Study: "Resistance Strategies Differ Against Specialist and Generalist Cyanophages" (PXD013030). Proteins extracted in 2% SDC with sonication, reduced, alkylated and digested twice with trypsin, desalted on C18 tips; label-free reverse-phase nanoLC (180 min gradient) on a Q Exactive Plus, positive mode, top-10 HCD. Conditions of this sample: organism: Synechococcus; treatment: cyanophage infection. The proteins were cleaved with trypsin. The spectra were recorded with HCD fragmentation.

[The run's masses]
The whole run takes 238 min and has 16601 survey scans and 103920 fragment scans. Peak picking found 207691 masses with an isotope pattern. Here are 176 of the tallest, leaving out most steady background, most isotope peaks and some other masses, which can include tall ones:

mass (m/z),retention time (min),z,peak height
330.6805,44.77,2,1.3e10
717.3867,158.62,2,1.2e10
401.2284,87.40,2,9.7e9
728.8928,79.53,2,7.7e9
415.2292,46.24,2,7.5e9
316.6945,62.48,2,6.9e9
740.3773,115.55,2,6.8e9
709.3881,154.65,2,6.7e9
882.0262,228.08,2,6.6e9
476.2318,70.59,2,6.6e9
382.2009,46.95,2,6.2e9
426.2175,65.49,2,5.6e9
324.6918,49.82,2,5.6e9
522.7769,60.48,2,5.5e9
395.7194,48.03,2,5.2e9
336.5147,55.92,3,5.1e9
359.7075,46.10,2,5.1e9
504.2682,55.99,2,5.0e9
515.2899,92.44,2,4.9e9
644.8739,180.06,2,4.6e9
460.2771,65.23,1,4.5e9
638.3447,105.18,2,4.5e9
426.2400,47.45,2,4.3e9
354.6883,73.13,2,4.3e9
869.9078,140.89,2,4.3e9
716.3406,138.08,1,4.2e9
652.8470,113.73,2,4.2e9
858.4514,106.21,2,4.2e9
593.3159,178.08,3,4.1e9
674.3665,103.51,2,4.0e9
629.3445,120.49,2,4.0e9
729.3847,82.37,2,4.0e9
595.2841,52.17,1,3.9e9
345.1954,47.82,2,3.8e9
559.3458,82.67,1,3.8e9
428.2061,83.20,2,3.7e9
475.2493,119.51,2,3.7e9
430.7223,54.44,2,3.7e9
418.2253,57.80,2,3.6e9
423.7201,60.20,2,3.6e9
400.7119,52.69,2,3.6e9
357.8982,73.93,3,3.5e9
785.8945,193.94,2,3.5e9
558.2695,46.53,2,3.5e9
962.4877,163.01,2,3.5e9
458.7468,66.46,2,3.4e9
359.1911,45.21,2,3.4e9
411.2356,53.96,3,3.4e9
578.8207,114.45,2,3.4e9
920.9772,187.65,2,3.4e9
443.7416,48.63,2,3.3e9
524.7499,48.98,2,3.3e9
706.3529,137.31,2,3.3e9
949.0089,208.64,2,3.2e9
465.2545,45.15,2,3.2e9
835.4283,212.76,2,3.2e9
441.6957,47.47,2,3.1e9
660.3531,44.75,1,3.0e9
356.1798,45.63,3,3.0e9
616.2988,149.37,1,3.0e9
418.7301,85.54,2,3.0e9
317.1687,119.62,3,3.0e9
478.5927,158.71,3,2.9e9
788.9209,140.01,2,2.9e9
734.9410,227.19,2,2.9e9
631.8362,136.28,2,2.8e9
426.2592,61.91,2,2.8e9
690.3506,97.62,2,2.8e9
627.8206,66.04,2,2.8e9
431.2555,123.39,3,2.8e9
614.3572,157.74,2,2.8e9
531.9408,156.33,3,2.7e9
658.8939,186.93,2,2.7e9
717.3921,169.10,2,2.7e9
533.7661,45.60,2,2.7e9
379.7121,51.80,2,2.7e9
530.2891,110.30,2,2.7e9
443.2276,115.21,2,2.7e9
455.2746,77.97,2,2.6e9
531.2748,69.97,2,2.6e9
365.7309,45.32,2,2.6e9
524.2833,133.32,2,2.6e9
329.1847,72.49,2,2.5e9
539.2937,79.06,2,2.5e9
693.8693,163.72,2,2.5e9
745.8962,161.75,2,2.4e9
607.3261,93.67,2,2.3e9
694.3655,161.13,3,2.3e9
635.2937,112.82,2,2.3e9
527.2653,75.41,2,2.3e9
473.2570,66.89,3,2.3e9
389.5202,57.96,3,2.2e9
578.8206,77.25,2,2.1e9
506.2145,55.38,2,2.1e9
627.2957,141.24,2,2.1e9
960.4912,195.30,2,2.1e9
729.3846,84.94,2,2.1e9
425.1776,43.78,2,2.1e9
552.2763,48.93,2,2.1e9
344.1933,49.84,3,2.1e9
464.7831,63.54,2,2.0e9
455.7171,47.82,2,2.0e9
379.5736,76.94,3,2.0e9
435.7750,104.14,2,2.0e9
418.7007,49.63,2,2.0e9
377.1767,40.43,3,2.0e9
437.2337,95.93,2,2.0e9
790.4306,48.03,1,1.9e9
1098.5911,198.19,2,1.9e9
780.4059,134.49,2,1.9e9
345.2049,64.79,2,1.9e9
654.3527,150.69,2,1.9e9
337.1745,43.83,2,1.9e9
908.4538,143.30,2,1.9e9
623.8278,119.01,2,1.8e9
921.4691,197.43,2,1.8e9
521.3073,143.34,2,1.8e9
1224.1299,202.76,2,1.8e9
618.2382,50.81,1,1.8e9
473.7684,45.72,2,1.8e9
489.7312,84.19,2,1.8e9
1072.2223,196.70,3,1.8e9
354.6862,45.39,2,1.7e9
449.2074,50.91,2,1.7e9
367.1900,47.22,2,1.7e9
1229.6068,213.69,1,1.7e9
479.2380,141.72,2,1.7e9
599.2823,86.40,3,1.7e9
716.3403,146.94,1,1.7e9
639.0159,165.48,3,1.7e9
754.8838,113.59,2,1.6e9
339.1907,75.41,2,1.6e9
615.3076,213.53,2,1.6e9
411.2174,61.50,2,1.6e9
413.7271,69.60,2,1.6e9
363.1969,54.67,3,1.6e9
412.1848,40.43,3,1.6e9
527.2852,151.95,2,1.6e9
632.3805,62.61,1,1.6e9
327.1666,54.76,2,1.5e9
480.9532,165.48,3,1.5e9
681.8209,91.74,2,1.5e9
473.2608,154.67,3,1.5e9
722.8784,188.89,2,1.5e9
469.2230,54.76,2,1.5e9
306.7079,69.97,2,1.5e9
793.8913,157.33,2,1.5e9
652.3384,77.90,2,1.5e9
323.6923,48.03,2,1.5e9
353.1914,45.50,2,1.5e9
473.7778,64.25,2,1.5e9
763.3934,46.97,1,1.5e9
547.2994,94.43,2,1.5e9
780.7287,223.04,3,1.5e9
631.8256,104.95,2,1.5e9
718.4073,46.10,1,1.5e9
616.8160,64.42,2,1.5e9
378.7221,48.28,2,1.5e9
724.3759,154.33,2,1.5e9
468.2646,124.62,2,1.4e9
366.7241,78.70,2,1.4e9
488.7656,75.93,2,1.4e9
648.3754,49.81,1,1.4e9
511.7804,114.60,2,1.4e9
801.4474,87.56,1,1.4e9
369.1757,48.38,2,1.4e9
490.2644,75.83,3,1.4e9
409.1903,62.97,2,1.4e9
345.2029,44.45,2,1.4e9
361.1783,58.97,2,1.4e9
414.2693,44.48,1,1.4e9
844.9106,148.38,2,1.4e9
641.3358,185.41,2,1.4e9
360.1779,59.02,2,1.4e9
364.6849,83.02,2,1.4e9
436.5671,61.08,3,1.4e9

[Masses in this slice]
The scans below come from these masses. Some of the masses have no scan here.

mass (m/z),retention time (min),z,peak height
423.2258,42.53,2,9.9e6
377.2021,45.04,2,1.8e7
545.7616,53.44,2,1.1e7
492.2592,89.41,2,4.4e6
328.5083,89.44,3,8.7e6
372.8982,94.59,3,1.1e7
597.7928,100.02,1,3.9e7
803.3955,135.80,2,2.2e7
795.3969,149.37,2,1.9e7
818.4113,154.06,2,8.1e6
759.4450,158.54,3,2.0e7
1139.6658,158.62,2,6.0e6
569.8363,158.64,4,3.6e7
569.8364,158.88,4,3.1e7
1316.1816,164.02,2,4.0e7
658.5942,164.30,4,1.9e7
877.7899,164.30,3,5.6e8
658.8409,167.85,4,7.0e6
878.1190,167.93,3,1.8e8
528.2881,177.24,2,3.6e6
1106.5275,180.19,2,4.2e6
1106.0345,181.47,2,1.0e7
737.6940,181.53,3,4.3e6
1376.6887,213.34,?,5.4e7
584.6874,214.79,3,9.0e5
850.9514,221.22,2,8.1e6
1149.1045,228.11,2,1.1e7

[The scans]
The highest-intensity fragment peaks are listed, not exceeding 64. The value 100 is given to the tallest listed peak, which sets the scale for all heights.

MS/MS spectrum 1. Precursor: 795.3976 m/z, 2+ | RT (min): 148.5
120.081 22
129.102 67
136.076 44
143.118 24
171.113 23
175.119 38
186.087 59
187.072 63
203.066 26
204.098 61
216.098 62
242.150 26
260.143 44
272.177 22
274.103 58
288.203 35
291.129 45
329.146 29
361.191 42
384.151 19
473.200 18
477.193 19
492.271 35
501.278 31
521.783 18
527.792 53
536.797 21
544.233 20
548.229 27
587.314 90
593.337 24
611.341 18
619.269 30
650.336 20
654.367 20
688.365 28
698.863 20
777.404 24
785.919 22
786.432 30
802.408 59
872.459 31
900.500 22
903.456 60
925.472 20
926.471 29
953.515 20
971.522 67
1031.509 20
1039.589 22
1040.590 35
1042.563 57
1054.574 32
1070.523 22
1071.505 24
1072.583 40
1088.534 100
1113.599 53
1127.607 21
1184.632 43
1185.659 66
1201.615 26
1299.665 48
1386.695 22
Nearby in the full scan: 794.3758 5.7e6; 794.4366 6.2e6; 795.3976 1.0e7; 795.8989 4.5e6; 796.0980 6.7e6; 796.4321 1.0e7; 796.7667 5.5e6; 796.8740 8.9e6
Assignments:
y2-H2O: 186.09
y2-NH3: 187.07
y2: 204.10
internal-AVA: 242.15
b2: 260.14
y3-NH3: 274.10
y3: 291.13
internal-AAAD: 329.15
b3: 361.19
y5: 477.19
b10++: 521.78
y6: 548.23
internal-PLTEAV: 611.34
y7: 619.27
b13++: 650.34
b6-H2O: 654.37
b8: 872.46
b9-H2O: 953.52
b9: 971.52
b10: 1042.56
b11: 1113.60
b12: 1184.63
b13: 1299.67
b14: 1386.70
Leading candidate: MKTPLTEAVAAADSQG (firm)

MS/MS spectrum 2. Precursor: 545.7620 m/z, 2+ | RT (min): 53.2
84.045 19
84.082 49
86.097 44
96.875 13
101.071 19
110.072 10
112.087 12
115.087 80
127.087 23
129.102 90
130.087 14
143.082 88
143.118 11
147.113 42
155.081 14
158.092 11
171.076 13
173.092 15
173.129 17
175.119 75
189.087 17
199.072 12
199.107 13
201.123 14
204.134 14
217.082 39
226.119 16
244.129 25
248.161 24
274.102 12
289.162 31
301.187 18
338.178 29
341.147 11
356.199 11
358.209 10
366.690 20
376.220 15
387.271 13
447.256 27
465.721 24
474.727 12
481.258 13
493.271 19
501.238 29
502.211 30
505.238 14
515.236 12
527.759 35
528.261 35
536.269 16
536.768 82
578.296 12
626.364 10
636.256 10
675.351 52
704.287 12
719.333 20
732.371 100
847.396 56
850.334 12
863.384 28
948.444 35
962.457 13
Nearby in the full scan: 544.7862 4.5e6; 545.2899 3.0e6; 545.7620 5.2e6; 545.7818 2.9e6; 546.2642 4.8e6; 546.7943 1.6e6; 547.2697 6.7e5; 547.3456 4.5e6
Assignments:
imm(Q-NH3): 84.05
imm(K-NH3): 84.08
imm(Q): 101.07
a2: 115.09
internal-GP-CO: 127.09
y1-H2O: 129.10
y1-NH3: 130.09
b2: 143.08
y1: 147.11
internal-GP: 155.08
internal-AT: 173.09
internal-TD-CO: 189.09
internal-TD-H2O: 199.07
internal-TD: 217.08
b3-H2O: 226.12
b3: 244.13
y2: 248.16
internal-TDG: 274.10
y6++: 338.18
b4-H2O: 341.15
y3-H2O: 358.21
y7++: 366.69
y3: 376.22
y4: 447.26
y9-H2O++: 465.72
y9++: 474.73
y10-H2O++: 501.24
y5: 578.30
y6: 675.35
y7: 732.37
y8: 847.40
y9: 948.44
Leading candidate: AATDGPMAQTK (firm)

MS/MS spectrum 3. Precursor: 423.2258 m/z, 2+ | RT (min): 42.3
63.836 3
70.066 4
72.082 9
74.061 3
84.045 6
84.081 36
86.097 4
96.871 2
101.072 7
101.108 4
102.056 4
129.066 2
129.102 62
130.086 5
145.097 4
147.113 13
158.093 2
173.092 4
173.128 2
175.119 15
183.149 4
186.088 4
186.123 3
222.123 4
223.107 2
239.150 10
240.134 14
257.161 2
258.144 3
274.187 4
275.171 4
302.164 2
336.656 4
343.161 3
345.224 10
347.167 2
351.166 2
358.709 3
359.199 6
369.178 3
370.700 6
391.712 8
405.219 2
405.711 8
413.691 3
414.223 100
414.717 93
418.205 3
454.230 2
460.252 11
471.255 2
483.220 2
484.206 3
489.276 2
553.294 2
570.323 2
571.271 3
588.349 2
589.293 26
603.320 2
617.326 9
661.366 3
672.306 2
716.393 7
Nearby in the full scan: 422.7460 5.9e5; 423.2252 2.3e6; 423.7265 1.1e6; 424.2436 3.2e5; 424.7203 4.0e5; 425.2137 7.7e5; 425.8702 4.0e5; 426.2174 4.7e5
Assignments:
imm(V): 72.08
imm(E-H2O): 84.05
imm(K-NH3): 84.08
a1: 101.07
imm(K): 101.11
imm(E): 102.06
y1-NH3: 158.09
y1: 175.12
b2-H2O: 239.15
b2-NH3: 240.13
b2: 257.16
internal-KE: 258.14
y2: 274.19
y3: 345.22
y6++: 359.20
b3-NH3: 369.18
parent-H2O++: 414.22
parent-NH3++: 414.72
y4: 460.25
b4-H2O: 483.22
b4-NH3: 484.21
y5: 589.29
Leading candidate: QKEDAVR (good)

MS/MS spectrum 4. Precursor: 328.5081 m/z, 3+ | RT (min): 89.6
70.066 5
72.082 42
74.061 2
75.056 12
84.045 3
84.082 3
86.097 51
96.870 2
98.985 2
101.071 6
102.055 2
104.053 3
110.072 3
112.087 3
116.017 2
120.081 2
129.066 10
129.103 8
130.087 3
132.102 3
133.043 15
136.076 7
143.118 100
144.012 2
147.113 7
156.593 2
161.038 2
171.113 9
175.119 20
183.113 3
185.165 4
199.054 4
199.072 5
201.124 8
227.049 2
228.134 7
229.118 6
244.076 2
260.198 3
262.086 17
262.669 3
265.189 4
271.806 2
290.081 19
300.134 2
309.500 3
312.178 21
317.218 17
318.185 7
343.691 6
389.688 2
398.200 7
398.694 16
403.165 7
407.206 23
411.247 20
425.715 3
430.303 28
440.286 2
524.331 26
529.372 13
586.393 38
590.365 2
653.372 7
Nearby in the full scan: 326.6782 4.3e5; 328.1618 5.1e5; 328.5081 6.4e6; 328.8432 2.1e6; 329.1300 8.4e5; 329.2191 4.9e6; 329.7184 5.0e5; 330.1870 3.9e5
Assignments:
imm(V): 72.08
imm(E-H2O): 84.05
imm(L/I): 86.10
imm(E): 102.06
imm(H): 110.07
imm(R-NH3): 112.09
imm(C(cam)): 133.04
a2: 143.12
y2++: 156.59
b2: 171.11
y1: 175.12
internal-C[+57.0215]E-CO: 262.09
y4++: 262.67
y6+++: 271.81
internal-C[+57.0215]E: 290.08
y7+++: 309.50
y2: 312.18
y5-H2O++: 318.19
y6-H2O++: 398.20
y6-NH3++: 398.69
internal-IC[+57.0215]E: 403.17
y6++: 407.21
y3: 411.25
y4: 524.33
y5: 653.37
Leading candidate: GIC[+57.0215]ELVHR (firm)
Likely also present: AGVLGLK, charge 2, m/z 329.22; its peaks: b2 129.07, y1 147.11, b3 228.13, y2 260.20, y3 317.22, y4 430.30, y5 529.37, y6 586.39

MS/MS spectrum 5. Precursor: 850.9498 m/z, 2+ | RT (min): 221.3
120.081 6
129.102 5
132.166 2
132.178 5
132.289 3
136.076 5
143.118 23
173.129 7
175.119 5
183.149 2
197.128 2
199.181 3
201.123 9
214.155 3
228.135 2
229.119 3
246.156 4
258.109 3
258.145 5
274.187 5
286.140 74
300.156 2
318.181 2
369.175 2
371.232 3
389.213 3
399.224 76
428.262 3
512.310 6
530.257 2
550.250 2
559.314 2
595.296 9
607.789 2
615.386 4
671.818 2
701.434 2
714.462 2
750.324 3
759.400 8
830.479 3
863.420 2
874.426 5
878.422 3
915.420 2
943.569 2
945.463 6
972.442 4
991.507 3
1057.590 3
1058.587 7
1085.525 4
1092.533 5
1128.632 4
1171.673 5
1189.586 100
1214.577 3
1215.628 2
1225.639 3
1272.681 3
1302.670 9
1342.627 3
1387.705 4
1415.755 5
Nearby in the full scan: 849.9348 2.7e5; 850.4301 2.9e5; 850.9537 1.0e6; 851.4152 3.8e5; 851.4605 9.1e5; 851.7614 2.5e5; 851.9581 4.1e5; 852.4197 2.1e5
Assignments:
imm(F): 120.08
a1: 143.12
y1: 175.12
internal-DL-CO: 201.12
internal-DL: 229.12
y2: 246.16
internal-ADA: 258.11
a2: 258.15
b2: 286.14
a3: 371.23
b3: 399.22
b4: 512.31
y11++: 595.30
y7: 759.40
y8: 874.43
y9: 945.46
y10: 1092.53
y11: 1189.59
y12: 1302.67
y13: 1415.76
Leading candidate: [+57.0215]-LDLLPFADAELAEAR (fair) or LD[+57.0215]LLPFADAELAEAR (speculative)

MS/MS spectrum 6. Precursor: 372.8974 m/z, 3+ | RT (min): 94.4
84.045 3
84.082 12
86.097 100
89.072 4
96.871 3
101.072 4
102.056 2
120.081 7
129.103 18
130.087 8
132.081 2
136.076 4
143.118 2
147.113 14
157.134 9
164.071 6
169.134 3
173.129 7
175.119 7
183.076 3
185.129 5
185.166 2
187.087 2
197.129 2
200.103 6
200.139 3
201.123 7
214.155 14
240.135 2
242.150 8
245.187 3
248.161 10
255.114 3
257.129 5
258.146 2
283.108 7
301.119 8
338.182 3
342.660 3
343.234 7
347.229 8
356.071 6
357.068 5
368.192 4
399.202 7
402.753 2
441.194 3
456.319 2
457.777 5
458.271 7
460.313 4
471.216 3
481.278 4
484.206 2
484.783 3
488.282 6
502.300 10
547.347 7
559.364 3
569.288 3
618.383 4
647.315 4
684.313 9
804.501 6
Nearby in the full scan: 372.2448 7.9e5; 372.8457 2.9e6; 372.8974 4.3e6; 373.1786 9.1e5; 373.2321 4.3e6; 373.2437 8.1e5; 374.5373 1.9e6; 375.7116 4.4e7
Assignments:
imm(Q-NH3): 84.05
imm(K-NH3): 84.08
imm(L/I): 86.10
imm(Q): 101.07
y1-H2O: 129.10
y1-NH3: 130.09
imm(Y): 136.08
y1: 147.11
a2: 157.13
internal-PV-CO: 169.13
b2: 185.13
internal-PV: 197.13
internal-AQ: 200.10
y3: 343.23
y6++: 402.75
y4: 456.32
y7-NH3++: 458.27
y8++: 502.30
y6: 804.50
Leading candidate: LAQYK[+57.0215]LPVK (fair)

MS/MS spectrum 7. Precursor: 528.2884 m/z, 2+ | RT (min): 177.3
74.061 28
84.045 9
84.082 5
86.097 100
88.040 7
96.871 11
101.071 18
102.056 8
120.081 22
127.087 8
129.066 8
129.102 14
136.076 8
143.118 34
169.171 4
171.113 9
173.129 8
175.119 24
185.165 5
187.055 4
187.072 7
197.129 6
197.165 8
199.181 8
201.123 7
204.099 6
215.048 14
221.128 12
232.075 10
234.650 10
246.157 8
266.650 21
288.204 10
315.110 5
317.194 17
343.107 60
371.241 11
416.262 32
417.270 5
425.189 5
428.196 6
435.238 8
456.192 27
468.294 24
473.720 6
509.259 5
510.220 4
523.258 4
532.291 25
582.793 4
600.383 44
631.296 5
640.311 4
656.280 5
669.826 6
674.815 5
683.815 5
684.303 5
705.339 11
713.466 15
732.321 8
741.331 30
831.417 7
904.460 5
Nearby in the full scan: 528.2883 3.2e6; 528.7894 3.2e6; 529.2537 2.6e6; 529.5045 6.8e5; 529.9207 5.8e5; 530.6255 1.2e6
Assignments:
imm(Q-NH3): 84.05
imm(L/I): 86.10
imm(Q): 101.07
internal-VA-CO: 143.12
internal-VA: 171.11
y1: 175.12
a2: 187.06
b2: 215.05
y2: 246.16
a3: 315.11
y3: 317.19
b3: 343.11
y4: 416.26
a4: 428.20
b4: 456.19
y6: 600.38
b6: 640.31
y7: 713.47
Leading candidate: C[+39.9949]AQLALVAAR (fair)

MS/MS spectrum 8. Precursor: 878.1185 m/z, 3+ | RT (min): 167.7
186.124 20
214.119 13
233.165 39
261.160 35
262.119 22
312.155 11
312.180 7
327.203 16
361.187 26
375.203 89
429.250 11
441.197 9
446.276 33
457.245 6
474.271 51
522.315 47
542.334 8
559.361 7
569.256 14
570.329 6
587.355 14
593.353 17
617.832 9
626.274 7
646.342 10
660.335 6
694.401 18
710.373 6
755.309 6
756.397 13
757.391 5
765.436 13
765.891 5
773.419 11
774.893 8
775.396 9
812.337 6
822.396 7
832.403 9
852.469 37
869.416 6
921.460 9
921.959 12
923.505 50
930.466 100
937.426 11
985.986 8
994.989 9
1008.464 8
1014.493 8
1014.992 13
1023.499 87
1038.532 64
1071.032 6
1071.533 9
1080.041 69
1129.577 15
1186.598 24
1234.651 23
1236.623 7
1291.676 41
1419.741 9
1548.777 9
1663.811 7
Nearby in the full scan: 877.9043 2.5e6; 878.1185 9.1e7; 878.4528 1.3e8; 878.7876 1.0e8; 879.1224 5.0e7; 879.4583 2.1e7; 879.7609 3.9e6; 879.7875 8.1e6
Assignments:
internal-NV-CO: 186.12
internal-NV: 214.12
a2: 233.17
b2: 261.16
internal-FN: 262.12
internal-PVD: 312.16
y2: 312.18
internal-NVL: 327.20
internal-FNV: 361.19
b3: 375.20
internal-EPVD: 441.20
a4: 446.28
b4-NH3: 457.25
b4: 474.27
y4: 522.32
a5: 559.36
internal-PVDEQ: 569.26
b5-NH3: 570.33
b5: 587.36
y5: 593.35
y12++: 617.83
internal-PVDEQG: 626.27
y13++: 646.34
y6: 694.40
y14++: 710.37
b7-NH3: 756.40
y7: 765.44
y15-H2O++: 765.89
b7: 773.42
y15++: 774.89
y15++ isotope: 775.40
y16++: 832.40
y8: 852.47
y18-H2O++: 921.46
y18-NH3++: 921.96
y9: 923.51
y18++: 930.47
y19-H2O++: 985.99
y19++: 994.99
y20-H2O++: 1014.49
y20-NH3++: 1014.99
y20++: 1023.50
y10: 1038.53
y21-H2O++: 1071.03
y21-NH3++: 1071.53
y21++: 1080.04
y22++: 1129.58
y23++: 1186.60
y12: 1234.65
y13: 1291.68
y14: 1419.74
y15: 1548.78
y16: 1663.81
Leading candidate: IFNVLGEPVDEQGPVN[+0.9840]ASATAPIHR (firm)

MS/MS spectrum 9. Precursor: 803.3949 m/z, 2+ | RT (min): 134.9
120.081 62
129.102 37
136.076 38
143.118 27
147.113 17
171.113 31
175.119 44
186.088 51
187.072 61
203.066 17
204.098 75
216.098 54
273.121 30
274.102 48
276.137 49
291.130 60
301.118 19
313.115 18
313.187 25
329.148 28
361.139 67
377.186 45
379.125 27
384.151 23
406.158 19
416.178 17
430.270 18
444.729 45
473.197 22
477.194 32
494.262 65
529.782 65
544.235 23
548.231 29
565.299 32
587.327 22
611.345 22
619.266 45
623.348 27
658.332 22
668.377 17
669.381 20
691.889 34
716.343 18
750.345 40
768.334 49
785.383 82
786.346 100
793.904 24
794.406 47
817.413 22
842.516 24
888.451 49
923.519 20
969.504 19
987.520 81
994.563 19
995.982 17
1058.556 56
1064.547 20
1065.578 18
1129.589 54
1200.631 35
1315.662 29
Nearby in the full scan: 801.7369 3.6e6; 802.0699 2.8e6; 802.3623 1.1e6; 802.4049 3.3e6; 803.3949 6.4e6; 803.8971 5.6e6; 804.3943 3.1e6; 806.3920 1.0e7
Relative to scan 1, this peptide measures about 15.99 Da heavier. The peaks in common include scan 1's y2, y3, y5, y6 and y7. Shifted by that mass: that scan's b2 to 276.14, b3 to 377.19, b8 to 888.45, b9 to 987.52, b10 to 1058.56.
Assignments:
internal-AV-CO: 143.12
internal-AV: 171.11
y2-H2O: 186.09
y2-NH3: 187.07
internal-DS: 203.07
y2: 204.10
internal-SQ: 216.10
y3-H2O: 273.12
y3-NH3: 274.10
b2: 276.14
y3: 291.13
b3-CH4SO: 313.19
internal-AAAD: 329.15
b3: 377.19
y4: 406.16
b8++: 444.73
y5: 477.19
b9++: 494.26
b10++: 529.78
y6: 548.23
b11++: 565.30
b5: 587.33
internal-PLTEAV: 611.35
y7: 619.27
b13++: 658.33
b7: 817.41
b8: 888.45
b9-CH4SO: 923.52
b9-H2O: 969.50
b9: 987.52
b10-CH4SO: 994.56
b10: 1058.56
b11: 1129.59
b12: 1200.63
b13: 1315.66
Leading candidate: M[+15.9949]KTPLTEAVAAADSQG (firm)

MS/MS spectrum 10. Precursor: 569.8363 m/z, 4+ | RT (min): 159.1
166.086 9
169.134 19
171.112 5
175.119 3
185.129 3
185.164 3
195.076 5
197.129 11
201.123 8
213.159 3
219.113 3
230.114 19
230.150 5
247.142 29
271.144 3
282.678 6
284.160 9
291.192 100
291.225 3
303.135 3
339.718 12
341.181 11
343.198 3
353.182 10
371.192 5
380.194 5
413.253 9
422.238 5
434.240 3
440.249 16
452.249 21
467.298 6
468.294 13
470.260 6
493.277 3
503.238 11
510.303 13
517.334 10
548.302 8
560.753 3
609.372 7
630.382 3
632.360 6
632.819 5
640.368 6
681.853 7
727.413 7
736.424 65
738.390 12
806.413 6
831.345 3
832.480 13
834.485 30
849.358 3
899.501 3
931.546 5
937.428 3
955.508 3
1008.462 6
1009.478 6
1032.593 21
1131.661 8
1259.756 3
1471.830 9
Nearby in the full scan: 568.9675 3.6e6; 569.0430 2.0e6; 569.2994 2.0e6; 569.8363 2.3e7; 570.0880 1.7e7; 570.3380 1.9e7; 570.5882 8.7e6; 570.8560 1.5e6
Assignments:
b2: 171.11
b5-NH3++: 247.14
internal-PDK: 341.18
internal-DKV: 343.20
b4: 413.25
internal-VPDK: 440.25
b5-NH3: 493.28
b5: 510.30
y5: 517.33
b6: 609.37
y12++: 630.38
y6: 632.36
internal-PDKVTV: 640.37
y14-H2O++: 727.41
y14++: 736.42
y8: 832.48
y16++: 834.49
y9: 931.55
y10: 1032.59
y11: 1131.66
y12: 1259.76
y14: 1471.83
Leading candidate: IGKNPVPVPDKVTVSLDGLTVK (firm)

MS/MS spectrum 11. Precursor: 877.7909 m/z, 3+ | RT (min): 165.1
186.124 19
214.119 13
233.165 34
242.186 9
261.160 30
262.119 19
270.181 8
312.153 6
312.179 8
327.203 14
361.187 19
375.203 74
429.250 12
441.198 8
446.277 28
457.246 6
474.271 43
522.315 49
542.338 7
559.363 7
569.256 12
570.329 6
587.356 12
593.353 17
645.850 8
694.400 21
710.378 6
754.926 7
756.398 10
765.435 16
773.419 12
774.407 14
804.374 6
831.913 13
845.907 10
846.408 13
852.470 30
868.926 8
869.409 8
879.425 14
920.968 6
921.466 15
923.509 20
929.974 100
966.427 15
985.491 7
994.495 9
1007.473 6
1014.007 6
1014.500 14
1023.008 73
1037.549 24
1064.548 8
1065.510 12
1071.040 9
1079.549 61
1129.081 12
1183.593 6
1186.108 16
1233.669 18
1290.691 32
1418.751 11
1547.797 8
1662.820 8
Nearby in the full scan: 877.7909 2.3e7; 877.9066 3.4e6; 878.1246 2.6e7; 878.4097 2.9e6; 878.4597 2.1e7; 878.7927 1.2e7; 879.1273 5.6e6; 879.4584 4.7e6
Compared with scan 8, this peptide measures about 0.98 Da lighter. Shared peaks include that scan's b7, y2, y4, y5, y6, y7, y8 and y9. Shifted by that mass, divided by the ion's charge: that scan's y10 to 1037.55, y12 to 1233.67, y13 to 1290.69, y13++ to 645.85, y14 to 1418.75.
Assignments:
internal-NV-CO: 186.12
internal-NV: 214.12
a2: 233.17
b2: 261.16
internal-FN: 262.12
internal-VLG: 270.18
internal-PVD: 312.15
y2: 312.18
internal-NVL: 327.20
internal-FNV: 361.19
b3: 375.20
internal-EPVD: 441.20
a4: 446.28
b4-NH3: 457.25
b4: 474.27
y4: 522.32
a5: 559.36
internal-PVDEQ: 569.26
b5-NH3: 570.33
b5: 587.36
y5: 593.35
y13++: 645.85
y6: 694.40
b7-NH3: 756.40
y7: 765.44
b7: 773.42
y15++: 774.41
y16++: 831.91
y8: 852.47
y18-H2O++: 920.97
y18-NH3++: 921.47
y9: 923.51
y18++: 929.97
y19-H2O++: 985.49
y19++: 994.50
y20-H2O++: 1014.01
y20-NH3++: 1014.50
y20++: 1023.01
y10: 1037.55
y21-NH3++: 1071.04
y21++: 1079.55
y22++: 1129.08
y23++: 1186.11
y12: 1233.67
y13: 1290.69
y14: 1418.75
y15: 1547.80
y16: 1662.82
Leading candidate: IFNVLGEPVDEQGPVNASATAPIHR (firm)

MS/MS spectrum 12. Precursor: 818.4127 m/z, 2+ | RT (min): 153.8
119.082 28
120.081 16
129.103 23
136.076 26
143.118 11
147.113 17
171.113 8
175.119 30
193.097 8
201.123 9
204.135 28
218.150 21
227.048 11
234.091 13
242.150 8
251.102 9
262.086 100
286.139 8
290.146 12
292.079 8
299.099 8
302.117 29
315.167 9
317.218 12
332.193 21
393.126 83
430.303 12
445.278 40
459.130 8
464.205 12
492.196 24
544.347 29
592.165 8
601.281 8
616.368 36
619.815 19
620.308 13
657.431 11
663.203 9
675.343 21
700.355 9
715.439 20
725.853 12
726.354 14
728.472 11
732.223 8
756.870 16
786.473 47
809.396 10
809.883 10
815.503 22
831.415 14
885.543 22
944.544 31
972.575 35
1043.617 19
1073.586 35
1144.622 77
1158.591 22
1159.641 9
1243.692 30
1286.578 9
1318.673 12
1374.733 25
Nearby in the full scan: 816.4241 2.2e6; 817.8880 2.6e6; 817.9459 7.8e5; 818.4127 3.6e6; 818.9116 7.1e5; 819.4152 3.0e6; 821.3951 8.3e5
Assignments:
y1-H2O: 129.10
internal-VA-CO: 143.12
y1: 147.11
internal-VA: 171.11
y2: 204.14
a2: 234.09
internal-LQ: 242.15
b2: 262.09
internal-C[+57.0215]M: 292.08
y3-NH3: 315.17
y3: 332.19
b3: 393.13
y4: 445.28
b4: 492.20
y5: 544.35
y6: 657.43
y7: 728.47
y8: 815.50
y9: 944.54
y10: 1073.59
y11: 1144.62
y12: 1243.69
y13: 1374.73
Leading candidate: TC[+57.0215]MVAEESAIVLQGK (firm)

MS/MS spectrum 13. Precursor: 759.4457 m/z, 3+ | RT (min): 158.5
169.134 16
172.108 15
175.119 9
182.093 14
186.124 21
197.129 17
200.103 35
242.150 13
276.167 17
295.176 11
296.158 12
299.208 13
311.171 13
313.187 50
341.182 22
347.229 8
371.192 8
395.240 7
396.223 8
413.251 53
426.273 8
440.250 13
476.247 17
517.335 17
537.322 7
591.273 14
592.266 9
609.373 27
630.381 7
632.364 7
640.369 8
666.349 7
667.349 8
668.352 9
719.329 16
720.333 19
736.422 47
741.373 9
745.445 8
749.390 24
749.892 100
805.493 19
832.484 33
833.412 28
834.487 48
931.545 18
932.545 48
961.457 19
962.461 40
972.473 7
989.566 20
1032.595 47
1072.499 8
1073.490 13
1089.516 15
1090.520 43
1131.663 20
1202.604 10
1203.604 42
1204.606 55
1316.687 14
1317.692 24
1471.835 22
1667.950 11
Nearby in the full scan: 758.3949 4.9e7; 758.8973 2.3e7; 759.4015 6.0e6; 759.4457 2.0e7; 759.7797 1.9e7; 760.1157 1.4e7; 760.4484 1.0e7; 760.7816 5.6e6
The same neutral mass as scan 10, in a different charge state. The peaks in common include scan 10's y8, y9, y10, y11, y12++, y14, y14++ and y16++.
Assignments:
b3: 299.21
internal-NPV: 311.17
internal-PDK: 341.18
y3: 347.23
b4-H2O: 395.24
b4-NH3: 396.22
b4: 413.25
internal-VPDK: 440.25
y5: 517.34
b6: 609.37
y12++: 630.38
y6: 632.36
internal-PDKVTV: 640.37
y14++: 736.42
y7: 745.45
b8: 805.49
y8: 832.48
y16++: 834.49
y9: 931.55
y18++: 932.55
y19++: 989.57
y10: 1032.60
y11: 1131.66
y14: 1471.84
y16: 1667.95
Leading candidate: IGKNPVPVPDKVTVSLDGLTVK (firm)
Likely also present: QAILQELQDAETR, charge 2, m/z 757.89; its peaks: y1 175.12, b2 200.10, y2 276.17, b3 313.19, b4 426.27, y4 476.25, y5 591.27, y6 719.33, y8 961.46, y9 1089.52, y10 1202.60

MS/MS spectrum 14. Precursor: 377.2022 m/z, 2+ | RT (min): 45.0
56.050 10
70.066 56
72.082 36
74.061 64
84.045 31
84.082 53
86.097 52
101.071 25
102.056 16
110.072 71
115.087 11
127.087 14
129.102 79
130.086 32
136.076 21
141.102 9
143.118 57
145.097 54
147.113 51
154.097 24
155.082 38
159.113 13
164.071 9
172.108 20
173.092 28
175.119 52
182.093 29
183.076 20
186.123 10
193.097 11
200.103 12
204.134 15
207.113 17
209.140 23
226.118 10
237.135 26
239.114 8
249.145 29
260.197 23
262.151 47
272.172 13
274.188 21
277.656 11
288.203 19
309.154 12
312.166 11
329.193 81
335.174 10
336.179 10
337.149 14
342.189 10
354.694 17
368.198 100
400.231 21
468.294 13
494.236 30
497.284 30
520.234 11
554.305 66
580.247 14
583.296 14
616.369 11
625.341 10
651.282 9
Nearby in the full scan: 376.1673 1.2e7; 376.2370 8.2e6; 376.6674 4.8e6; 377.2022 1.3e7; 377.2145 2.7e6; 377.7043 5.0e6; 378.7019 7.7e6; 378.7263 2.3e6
Assignments:
imm(P): 70.07
imm(Q-NH3): 84.05
a1: 101.07
a2: 172.11
y1: 175.12
b2-H2O: 182.09
b2-NH3: 183.08
b2: 200.10
internal-AGP: 226.12
b3-H2O: 239.11
y5++: 249.15
y6++: 277.66
y3-NH3: 312.17
y3: 329.19
b4-NH3: 337.15
parent-H2O++: 368.20
y4: 400.23
y5: 497.28
y6: 554.31
y7: 625.34
Leading candidate: QAGPAPGR (good)

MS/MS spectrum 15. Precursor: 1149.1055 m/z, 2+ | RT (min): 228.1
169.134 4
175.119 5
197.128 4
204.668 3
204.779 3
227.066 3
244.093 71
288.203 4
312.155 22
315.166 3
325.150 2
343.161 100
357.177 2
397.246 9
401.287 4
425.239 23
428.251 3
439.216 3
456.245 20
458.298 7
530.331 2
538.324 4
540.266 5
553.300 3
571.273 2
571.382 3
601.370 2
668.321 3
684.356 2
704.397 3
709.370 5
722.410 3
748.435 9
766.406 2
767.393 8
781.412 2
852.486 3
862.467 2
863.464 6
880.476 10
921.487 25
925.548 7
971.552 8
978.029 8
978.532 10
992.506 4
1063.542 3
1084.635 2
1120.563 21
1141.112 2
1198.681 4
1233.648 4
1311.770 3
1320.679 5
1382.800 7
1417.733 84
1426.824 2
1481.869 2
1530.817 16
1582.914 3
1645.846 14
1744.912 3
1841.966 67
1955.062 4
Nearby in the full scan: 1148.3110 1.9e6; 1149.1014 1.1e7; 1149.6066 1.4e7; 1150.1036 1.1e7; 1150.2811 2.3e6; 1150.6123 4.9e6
Assignments:
internal-PV-CO: 169.13
y1: 175.12
internal-PV: 197.13
b2-NH3: 227.07
b2: 244.09
y2: 288.20
internal-PVD: 312.16
a3: 315.17
b3-H2O: 325.15
b3: 343.16
y3: 401.29
internal-LPVD: 425.24
a4: 428.25
b4-NH3: 439.22
b4: 456.25
y4: 530.33
b5: 553.30
y5: 601.37
y13++: 709.37
y6: 748.44
b7: 767.39
a8: 852.49
b8-H2O: 862.47
y7: 863.46
b8: 880.48
y17++: 921.49
y18++: 978.03
y18++ isotope: 978.53
y8: 992.51
y9: 1063.54
y10: 1120.56
y11: 1233.65
y12: 1320.68
y13: 1417.73
y14: 1530.82
y15: 1645.85
y16: 1744.91
y17: 1841.97
y18: 1955.06
Leading candidate: DQVLPVDLPSLGAEDFAELLR (firm)

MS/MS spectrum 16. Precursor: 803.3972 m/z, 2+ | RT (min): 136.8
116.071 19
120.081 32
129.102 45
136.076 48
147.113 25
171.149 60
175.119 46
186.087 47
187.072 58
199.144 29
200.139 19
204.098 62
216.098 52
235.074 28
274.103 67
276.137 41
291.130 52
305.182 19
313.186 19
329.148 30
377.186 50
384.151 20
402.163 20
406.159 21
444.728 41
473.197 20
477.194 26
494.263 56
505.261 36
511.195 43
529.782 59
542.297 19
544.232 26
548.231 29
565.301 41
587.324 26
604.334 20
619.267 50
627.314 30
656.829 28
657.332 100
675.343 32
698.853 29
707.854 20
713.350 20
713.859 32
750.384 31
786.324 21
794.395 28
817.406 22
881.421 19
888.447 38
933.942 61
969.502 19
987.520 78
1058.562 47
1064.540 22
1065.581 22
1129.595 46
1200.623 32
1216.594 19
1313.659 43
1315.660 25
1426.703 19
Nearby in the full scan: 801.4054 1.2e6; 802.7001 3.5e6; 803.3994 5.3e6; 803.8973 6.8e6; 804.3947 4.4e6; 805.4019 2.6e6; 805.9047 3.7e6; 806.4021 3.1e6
Same precursor as scan 9, but 2 min later. Recurring here: scan 9's b12, b13, y2, y3, y4, y5, y6 and y7.
Assignments:
y2-H2O: 186.09
y2-NH3: 187.07
y2: 204.10
internal-SQ: 216.10
y3-NH3: 274.10
b2: 276.14
y3: 291.13
b3-CH4SO: 313.19
internal-AAAD: 329.15
b3: 377.19
internal-ADSQ: 402.16
y4: 406.16
b8++: 444.73
y5: 477.19
b9++: 494.26
b10++: 529.78
y6: 548.23
b11++: 565.30
b5: 587.32
y7: 619.27
parent-H2O++: 794.40
b7: 817.41
b8: 888.45
b9-H2O: 969.50
b9: 987.52
b10: 1058.56
b11: 1129.60
b12: 1200.62
b13: 1315.66
Leading candidate: M[+15.9949]KTPLTEAVAAADSQG (firm)

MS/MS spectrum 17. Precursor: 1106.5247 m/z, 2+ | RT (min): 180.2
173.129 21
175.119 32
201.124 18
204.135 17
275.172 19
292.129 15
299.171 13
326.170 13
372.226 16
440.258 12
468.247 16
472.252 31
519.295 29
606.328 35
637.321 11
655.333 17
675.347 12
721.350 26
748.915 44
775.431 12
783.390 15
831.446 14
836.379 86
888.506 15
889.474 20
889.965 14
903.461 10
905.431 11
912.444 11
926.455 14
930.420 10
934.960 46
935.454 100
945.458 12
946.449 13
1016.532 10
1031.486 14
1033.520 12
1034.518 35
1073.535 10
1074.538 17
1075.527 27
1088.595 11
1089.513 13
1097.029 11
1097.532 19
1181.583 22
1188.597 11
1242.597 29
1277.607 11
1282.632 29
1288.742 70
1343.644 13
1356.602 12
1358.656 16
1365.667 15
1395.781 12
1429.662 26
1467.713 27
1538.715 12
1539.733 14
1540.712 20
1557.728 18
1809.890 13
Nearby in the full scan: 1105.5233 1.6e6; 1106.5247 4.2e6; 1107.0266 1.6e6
Assignments:
y2: 204.14
y3: 275.17
y5: 519.30
y6: 606.33
b6-H2O: 637.32
b6: 655.33
y7: 721.35
b7: 783.39
y8: 836.38
y17-NH3++: 926.46
b8: 930.42
y17++: 934.96
y9: 935.45
b9: 1031.49
y10: 1034.52
parent-H2O++: 1097.53
y11: 1181.58
b11: 1277.61
y12: 1282.63
b12-H2O: 1358.66
y13-CH4SO: 1365.67
y13: 1429.66
y14-H2O: 1539.73
y14-NH3: 1540.71
y14: 1557.73
Leading candidate: VDEPTLQM[+15.9949]TFVVN[+0.9840]DSPFAGK (firm)

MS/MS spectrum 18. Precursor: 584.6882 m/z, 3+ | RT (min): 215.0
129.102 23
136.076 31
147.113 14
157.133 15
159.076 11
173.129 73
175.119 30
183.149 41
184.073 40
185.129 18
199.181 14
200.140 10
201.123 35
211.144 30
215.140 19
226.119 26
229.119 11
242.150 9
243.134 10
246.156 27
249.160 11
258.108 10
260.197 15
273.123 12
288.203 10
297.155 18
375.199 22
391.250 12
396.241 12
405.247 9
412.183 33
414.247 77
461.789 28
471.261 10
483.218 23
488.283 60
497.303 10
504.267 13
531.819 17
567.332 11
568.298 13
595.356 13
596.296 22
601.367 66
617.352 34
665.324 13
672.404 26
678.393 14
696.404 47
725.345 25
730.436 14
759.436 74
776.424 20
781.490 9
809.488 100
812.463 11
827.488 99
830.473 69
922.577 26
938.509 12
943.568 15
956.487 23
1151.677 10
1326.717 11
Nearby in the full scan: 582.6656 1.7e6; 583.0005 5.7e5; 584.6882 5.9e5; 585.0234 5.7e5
Assignments:
internal-LA-CO: 157.13
internal-AS: 159.08
y1: 175.12
internal-PL-CO: 183.15
internal-LA: 185.13
internal-LD-CO: 201.12
internal-PL: 211.14
internal-TL: 215.14
internal-LD: 229.12
internal-IE: 243.13
y2: 246.16
y3: 375.20
b7-H2O++: 396.24
b7++: 405.25
b8++: 461.79
y4-NH3: 471.26
y4: 488.28
b9++: 497.30
b10-H2O++: 531.82
b11-H2O++: 567.33
b5: 595.36
y5: 601.37
y6: 672.40
b6-H2O: 678.39
b6: 696.40
y7: 759.44
a7: 781.49
b7: 809.49
y8-H2O: 812.46
y8: 830.47
b8: 922.58
b11: 1151.68
Leading candidate: IRPLDTLLASALIEAR (good)

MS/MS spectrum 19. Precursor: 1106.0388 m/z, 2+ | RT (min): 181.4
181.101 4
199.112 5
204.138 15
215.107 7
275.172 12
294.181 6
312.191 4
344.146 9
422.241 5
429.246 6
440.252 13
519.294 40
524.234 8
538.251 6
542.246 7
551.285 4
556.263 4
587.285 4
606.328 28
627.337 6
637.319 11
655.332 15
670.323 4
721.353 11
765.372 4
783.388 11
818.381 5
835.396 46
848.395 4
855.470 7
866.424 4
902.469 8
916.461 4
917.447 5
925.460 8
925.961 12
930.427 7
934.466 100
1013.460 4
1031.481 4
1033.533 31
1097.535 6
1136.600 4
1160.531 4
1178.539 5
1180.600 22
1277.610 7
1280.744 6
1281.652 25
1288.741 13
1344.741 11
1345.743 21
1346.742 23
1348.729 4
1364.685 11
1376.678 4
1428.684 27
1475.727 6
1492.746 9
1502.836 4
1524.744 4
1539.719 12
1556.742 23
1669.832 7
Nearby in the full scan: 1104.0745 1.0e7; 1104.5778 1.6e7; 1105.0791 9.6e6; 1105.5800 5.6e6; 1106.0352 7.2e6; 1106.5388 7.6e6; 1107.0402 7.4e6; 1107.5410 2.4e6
Relative to scan 17, the neutral mass is about 0.97 Da lighter. Recurring here: scan 17's b7, b8, b9, b11, y3, y5, y6 and y7. Shifted by that mass: scan 17's y8 to 835.40, y9 to 934.47, y10 to 1033.53, y11 to 1180.60, y12 to 1281.65.
Assignments:
y3: 275.17
internal-PTL-H2O: 294.18
internal-PTL: 312.19
b3: 344.15
y4: 422.24
internal-PTLQ: 440.25
y5: 519.29
b5-H2O: 524.23
b5: 542.25
internal-PTLQM[+15.9949]: 587.29
y6: 606.33
a6: 627.34
b6-H2O: 637.32
b6: 655.33
y7: 721.35
b7-H2O: 765.37
b7: 783.39
y8: 835.40
b8-CH4SO: 866.42
y9-H2O: 916.46
y9-NH3: 917.45
y17-H2O++: 925.46
y17-NH3++: 925.96
b8: 930.43
y9: 934.47
b9-H2O: 1013.46
b9: 1031.48
y10: 1033.53
b10-H2O: 1160.53
b10: 1178.54
y11: 1180.60
b11: 1277.61
y12: 1281.65
y13-CH4SO: 1364.69
b12: 1376.68
y13: 1428.68
y14-CH4SO: 1492.75
y14-NH3: 1539.72
y14: 1556.74
y15: 1669.83
Leading candidate: VDEPTLQM[+15.9949]TFVVNDSPFAGK (firm)

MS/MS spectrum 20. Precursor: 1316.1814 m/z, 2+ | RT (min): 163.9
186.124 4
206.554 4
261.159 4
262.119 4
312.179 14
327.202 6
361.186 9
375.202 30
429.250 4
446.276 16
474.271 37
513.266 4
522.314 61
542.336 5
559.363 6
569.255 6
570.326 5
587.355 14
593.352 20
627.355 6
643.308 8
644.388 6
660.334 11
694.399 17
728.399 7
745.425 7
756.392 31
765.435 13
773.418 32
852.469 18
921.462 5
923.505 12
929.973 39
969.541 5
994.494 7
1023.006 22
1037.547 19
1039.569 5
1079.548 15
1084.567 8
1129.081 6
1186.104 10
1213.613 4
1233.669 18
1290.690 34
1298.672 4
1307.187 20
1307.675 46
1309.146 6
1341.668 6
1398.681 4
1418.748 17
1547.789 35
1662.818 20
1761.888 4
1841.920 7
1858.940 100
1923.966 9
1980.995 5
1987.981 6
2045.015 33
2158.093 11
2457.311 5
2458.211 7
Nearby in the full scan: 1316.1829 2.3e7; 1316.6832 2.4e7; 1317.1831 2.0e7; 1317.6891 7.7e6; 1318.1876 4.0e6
The same neutral mass as scan 11, in a different charge state. Recurring here: that scan's y15, y16, y18++, y19++, y20++, y21++, y22++ and y23++.
Assignments:
b2: 261.16
internal-FN: 262.12
y2: 312.18
internal-NVL: 327.20
internal-FNV: 361.19
b3: 375.20
a4: 446.28
b4: 474.27
y4: 522.31
a5: 559.36
internal-PVDEQ: 569.26
b5-NH3: 570.33
b5: 587.36
y5: 593.35
b6-NH3: 627.36
y6: 694.40
a7: 745.43
b7-NH3: 756.39
y7: 765.44
b7: 773.42
y8: 852.47
y18-NH3++: 921.46
y9: 923.51
y18++: 929.97
b9: 969.54
y19++: 994.49
y20++: 1023.01
y10: 1037.55
y21++: 1079.55
b10: 1084.57
y22++: 1129.08
y23++: 1186.10
b11: 1213.61
y12: 1233.67
y13: 1290.69
parent-NH3++: 1307.68
b12: 1341.67
b13: 1398.68
y14: 1418.75
y15: 1547.79
y16: 1662.82
y17: 1761.89
y18-NH3: 1841.92
y18: 1858.94
y19: 1987.98
y20: 2045.02
y21: 2158.09
Leading candidate: IFNVLGEPVDEQGPVNASATAPIHR (firm)

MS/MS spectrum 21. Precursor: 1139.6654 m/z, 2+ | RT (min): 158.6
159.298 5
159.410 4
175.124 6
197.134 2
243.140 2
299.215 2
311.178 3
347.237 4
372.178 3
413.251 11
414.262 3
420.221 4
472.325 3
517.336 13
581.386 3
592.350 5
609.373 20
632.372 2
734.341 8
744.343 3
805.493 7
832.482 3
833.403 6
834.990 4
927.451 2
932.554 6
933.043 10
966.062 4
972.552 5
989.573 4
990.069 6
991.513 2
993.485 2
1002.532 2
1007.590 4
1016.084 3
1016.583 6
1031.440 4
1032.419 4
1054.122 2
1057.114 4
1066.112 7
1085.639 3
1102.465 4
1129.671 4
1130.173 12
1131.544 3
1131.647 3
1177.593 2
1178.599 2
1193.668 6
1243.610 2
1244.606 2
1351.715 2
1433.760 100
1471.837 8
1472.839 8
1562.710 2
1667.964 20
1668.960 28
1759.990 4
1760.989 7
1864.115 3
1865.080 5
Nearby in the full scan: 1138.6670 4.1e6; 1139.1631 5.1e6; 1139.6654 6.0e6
Assignments:
b4: 413.25
y5: 517.34
b6-NH3: 592.35
b6: 609.37
y6: 632.37
b8: 805.49
y8: 832.48
y18++: 932.55
y19++: 989.57
y19++ isotope: 990.07
b20++: 1016.08
b20++ isotope: 1016.58
b21-NH3++: 1057.11
parent-H2O++: 1129.67
parent-NH3++: 1130.17
y11: 1131.65
y14: 1471.84
y14 isotope: 1472.84
y16: 1667.96
y16 isotope: 1668.96
b17: 1759.99
b17 isotope: 1760.99
y18: 1864.12
Leading candidate: IGKNPVPVPDKVTVSLDGLTVK with an M+2 precursor (good)

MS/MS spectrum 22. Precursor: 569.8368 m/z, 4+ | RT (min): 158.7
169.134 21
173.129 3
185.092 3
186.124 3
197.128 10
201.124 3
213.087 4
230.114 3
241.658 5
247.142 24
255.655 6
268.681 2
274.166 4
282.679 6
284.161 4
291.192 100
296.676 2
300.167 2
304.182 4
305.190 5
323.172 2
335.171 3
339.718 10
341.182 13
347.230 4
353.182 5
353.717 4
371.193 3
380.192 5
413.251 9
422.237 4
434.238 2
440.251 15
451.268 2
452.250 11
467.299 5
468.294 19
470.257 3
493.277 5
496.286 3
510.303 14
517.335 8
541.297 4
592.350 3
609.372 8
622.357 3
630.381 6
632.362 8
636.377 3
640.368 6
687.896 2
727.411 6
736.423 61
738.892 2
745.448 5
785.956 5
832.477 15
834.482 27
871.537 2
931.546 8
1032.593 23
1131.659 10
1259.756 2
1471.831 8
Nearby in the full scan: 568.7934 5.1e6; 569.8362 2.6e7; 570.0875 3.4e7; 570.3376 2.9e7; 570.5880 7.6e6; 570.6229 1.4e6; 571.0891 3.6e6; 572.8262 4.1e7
Same precursor as scan 10 and at about the same time. Shared peaks include scan 10's y9, y10, y11, y12, y12++, y14, y14++ and y16++.
Assignments:
internal-PV-CO: 169.13
internal-VT-CO: 173.13
internal-PD-CO: 185.09
internal-GK: 186.12
internal-PV: 197.13
internal-VT: 201.12
internal-PD: 213.09
b5-NH3++: 247.14
b5++: 255.66
b6-NH3++: 296.68
internal-GKN: 300.17
b6++: 305.19
internal-PDK: 341.18
y3: 347.23
b7++: 353.72
b4: 413.25
internal-VPDK: 440.25
b5-NH3: 493.28
b5: 510.30
y5: 517.34
internal-PDKVT: 541.30
b6-NH3: 592.35
b6: 609.37
y12++: 630.38
y6: 632.36
internal-PDKVTV: 640.37
y13++: 687.90
y14-H2O++: 727.41
y14++: 736.42
y7: 745.45
y15++: 785.96
y8: 832.48
y16++: 834.48
y9: 931.55
y10: 1032.59
y11: 1131.66
y12: 1259.76
y14: 1471.83
Leading candidate: IGKNPVPVPDKVTVSLDGLTVK (firm)

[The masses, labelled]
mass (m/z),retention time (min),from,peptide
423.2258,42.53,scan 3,QKEDAVR
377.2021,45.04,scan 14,QAGPAPGR
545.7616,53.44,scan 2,AATDGPMAQTK
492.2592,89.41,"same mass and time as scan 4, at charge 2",GIC[+57.0215]ELVHR
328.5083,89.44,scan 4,GIC[+57.0215]ELVHR
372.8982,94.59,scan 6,LAQYK[+57.0215]LPVK (uncertain)
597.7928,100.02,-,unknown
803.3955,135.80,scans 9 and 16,M[+15.9949]KTPLTEAVAAADSQG
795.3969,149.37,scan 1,MKTPLTEAVAAADSQG
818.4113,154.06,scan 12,TC[+57.0215]MVAEESAIVLQGK
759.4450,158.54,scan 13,IGKNPVPVPDKVTVSLDGLTVK
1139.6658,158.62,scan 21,IGKNPVPVPDKVTVSLDGLTVK with an M+2 precursor
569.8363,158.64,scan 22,IGKNPVPVPDKVTVSLDGLTVK
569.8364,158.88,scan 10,IGKNPVPVPDKVTVSLDGLTVK
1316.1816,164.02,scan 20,IFNVLGEPVDEQGPVNASATAPIHR
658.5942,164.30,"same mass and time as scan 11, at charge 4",IFNVLGEPVDEQGPVNASATAPIHR
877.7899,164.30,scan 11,IFNVLGEPVDEQGPVNASATAPIHR
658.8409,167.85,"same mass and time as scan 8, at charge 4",IFNVLGEPVDEQGPVN[+0.9840]ASATAPIHR
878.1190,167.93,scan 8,IFNVLGEPVDEQGPVN[+0.9840]ASATAPIHR
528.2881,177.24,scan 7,C[+39.9949]AQLALVAAR (uncertain)
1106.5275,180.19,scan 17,VDEPTLQM[+15.9949]TFVVN[+0.9840]DSPFAGK
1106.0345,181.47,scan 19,VDEPTLQM[+15.9949]TFVVNDSPFAGK
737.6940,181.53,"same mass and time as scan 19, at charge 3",VDEPTLQM[+15.9949]TFVVNDSPFAGK
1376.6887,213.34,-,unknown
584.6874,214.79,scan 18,IRPLDTLLASALIEAR
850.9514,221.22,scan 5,[+57.0215]-LDLLPFADAELAEAR (uncertain)
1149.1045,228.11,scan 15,DQVLPVDLPSLGAEDFAELLR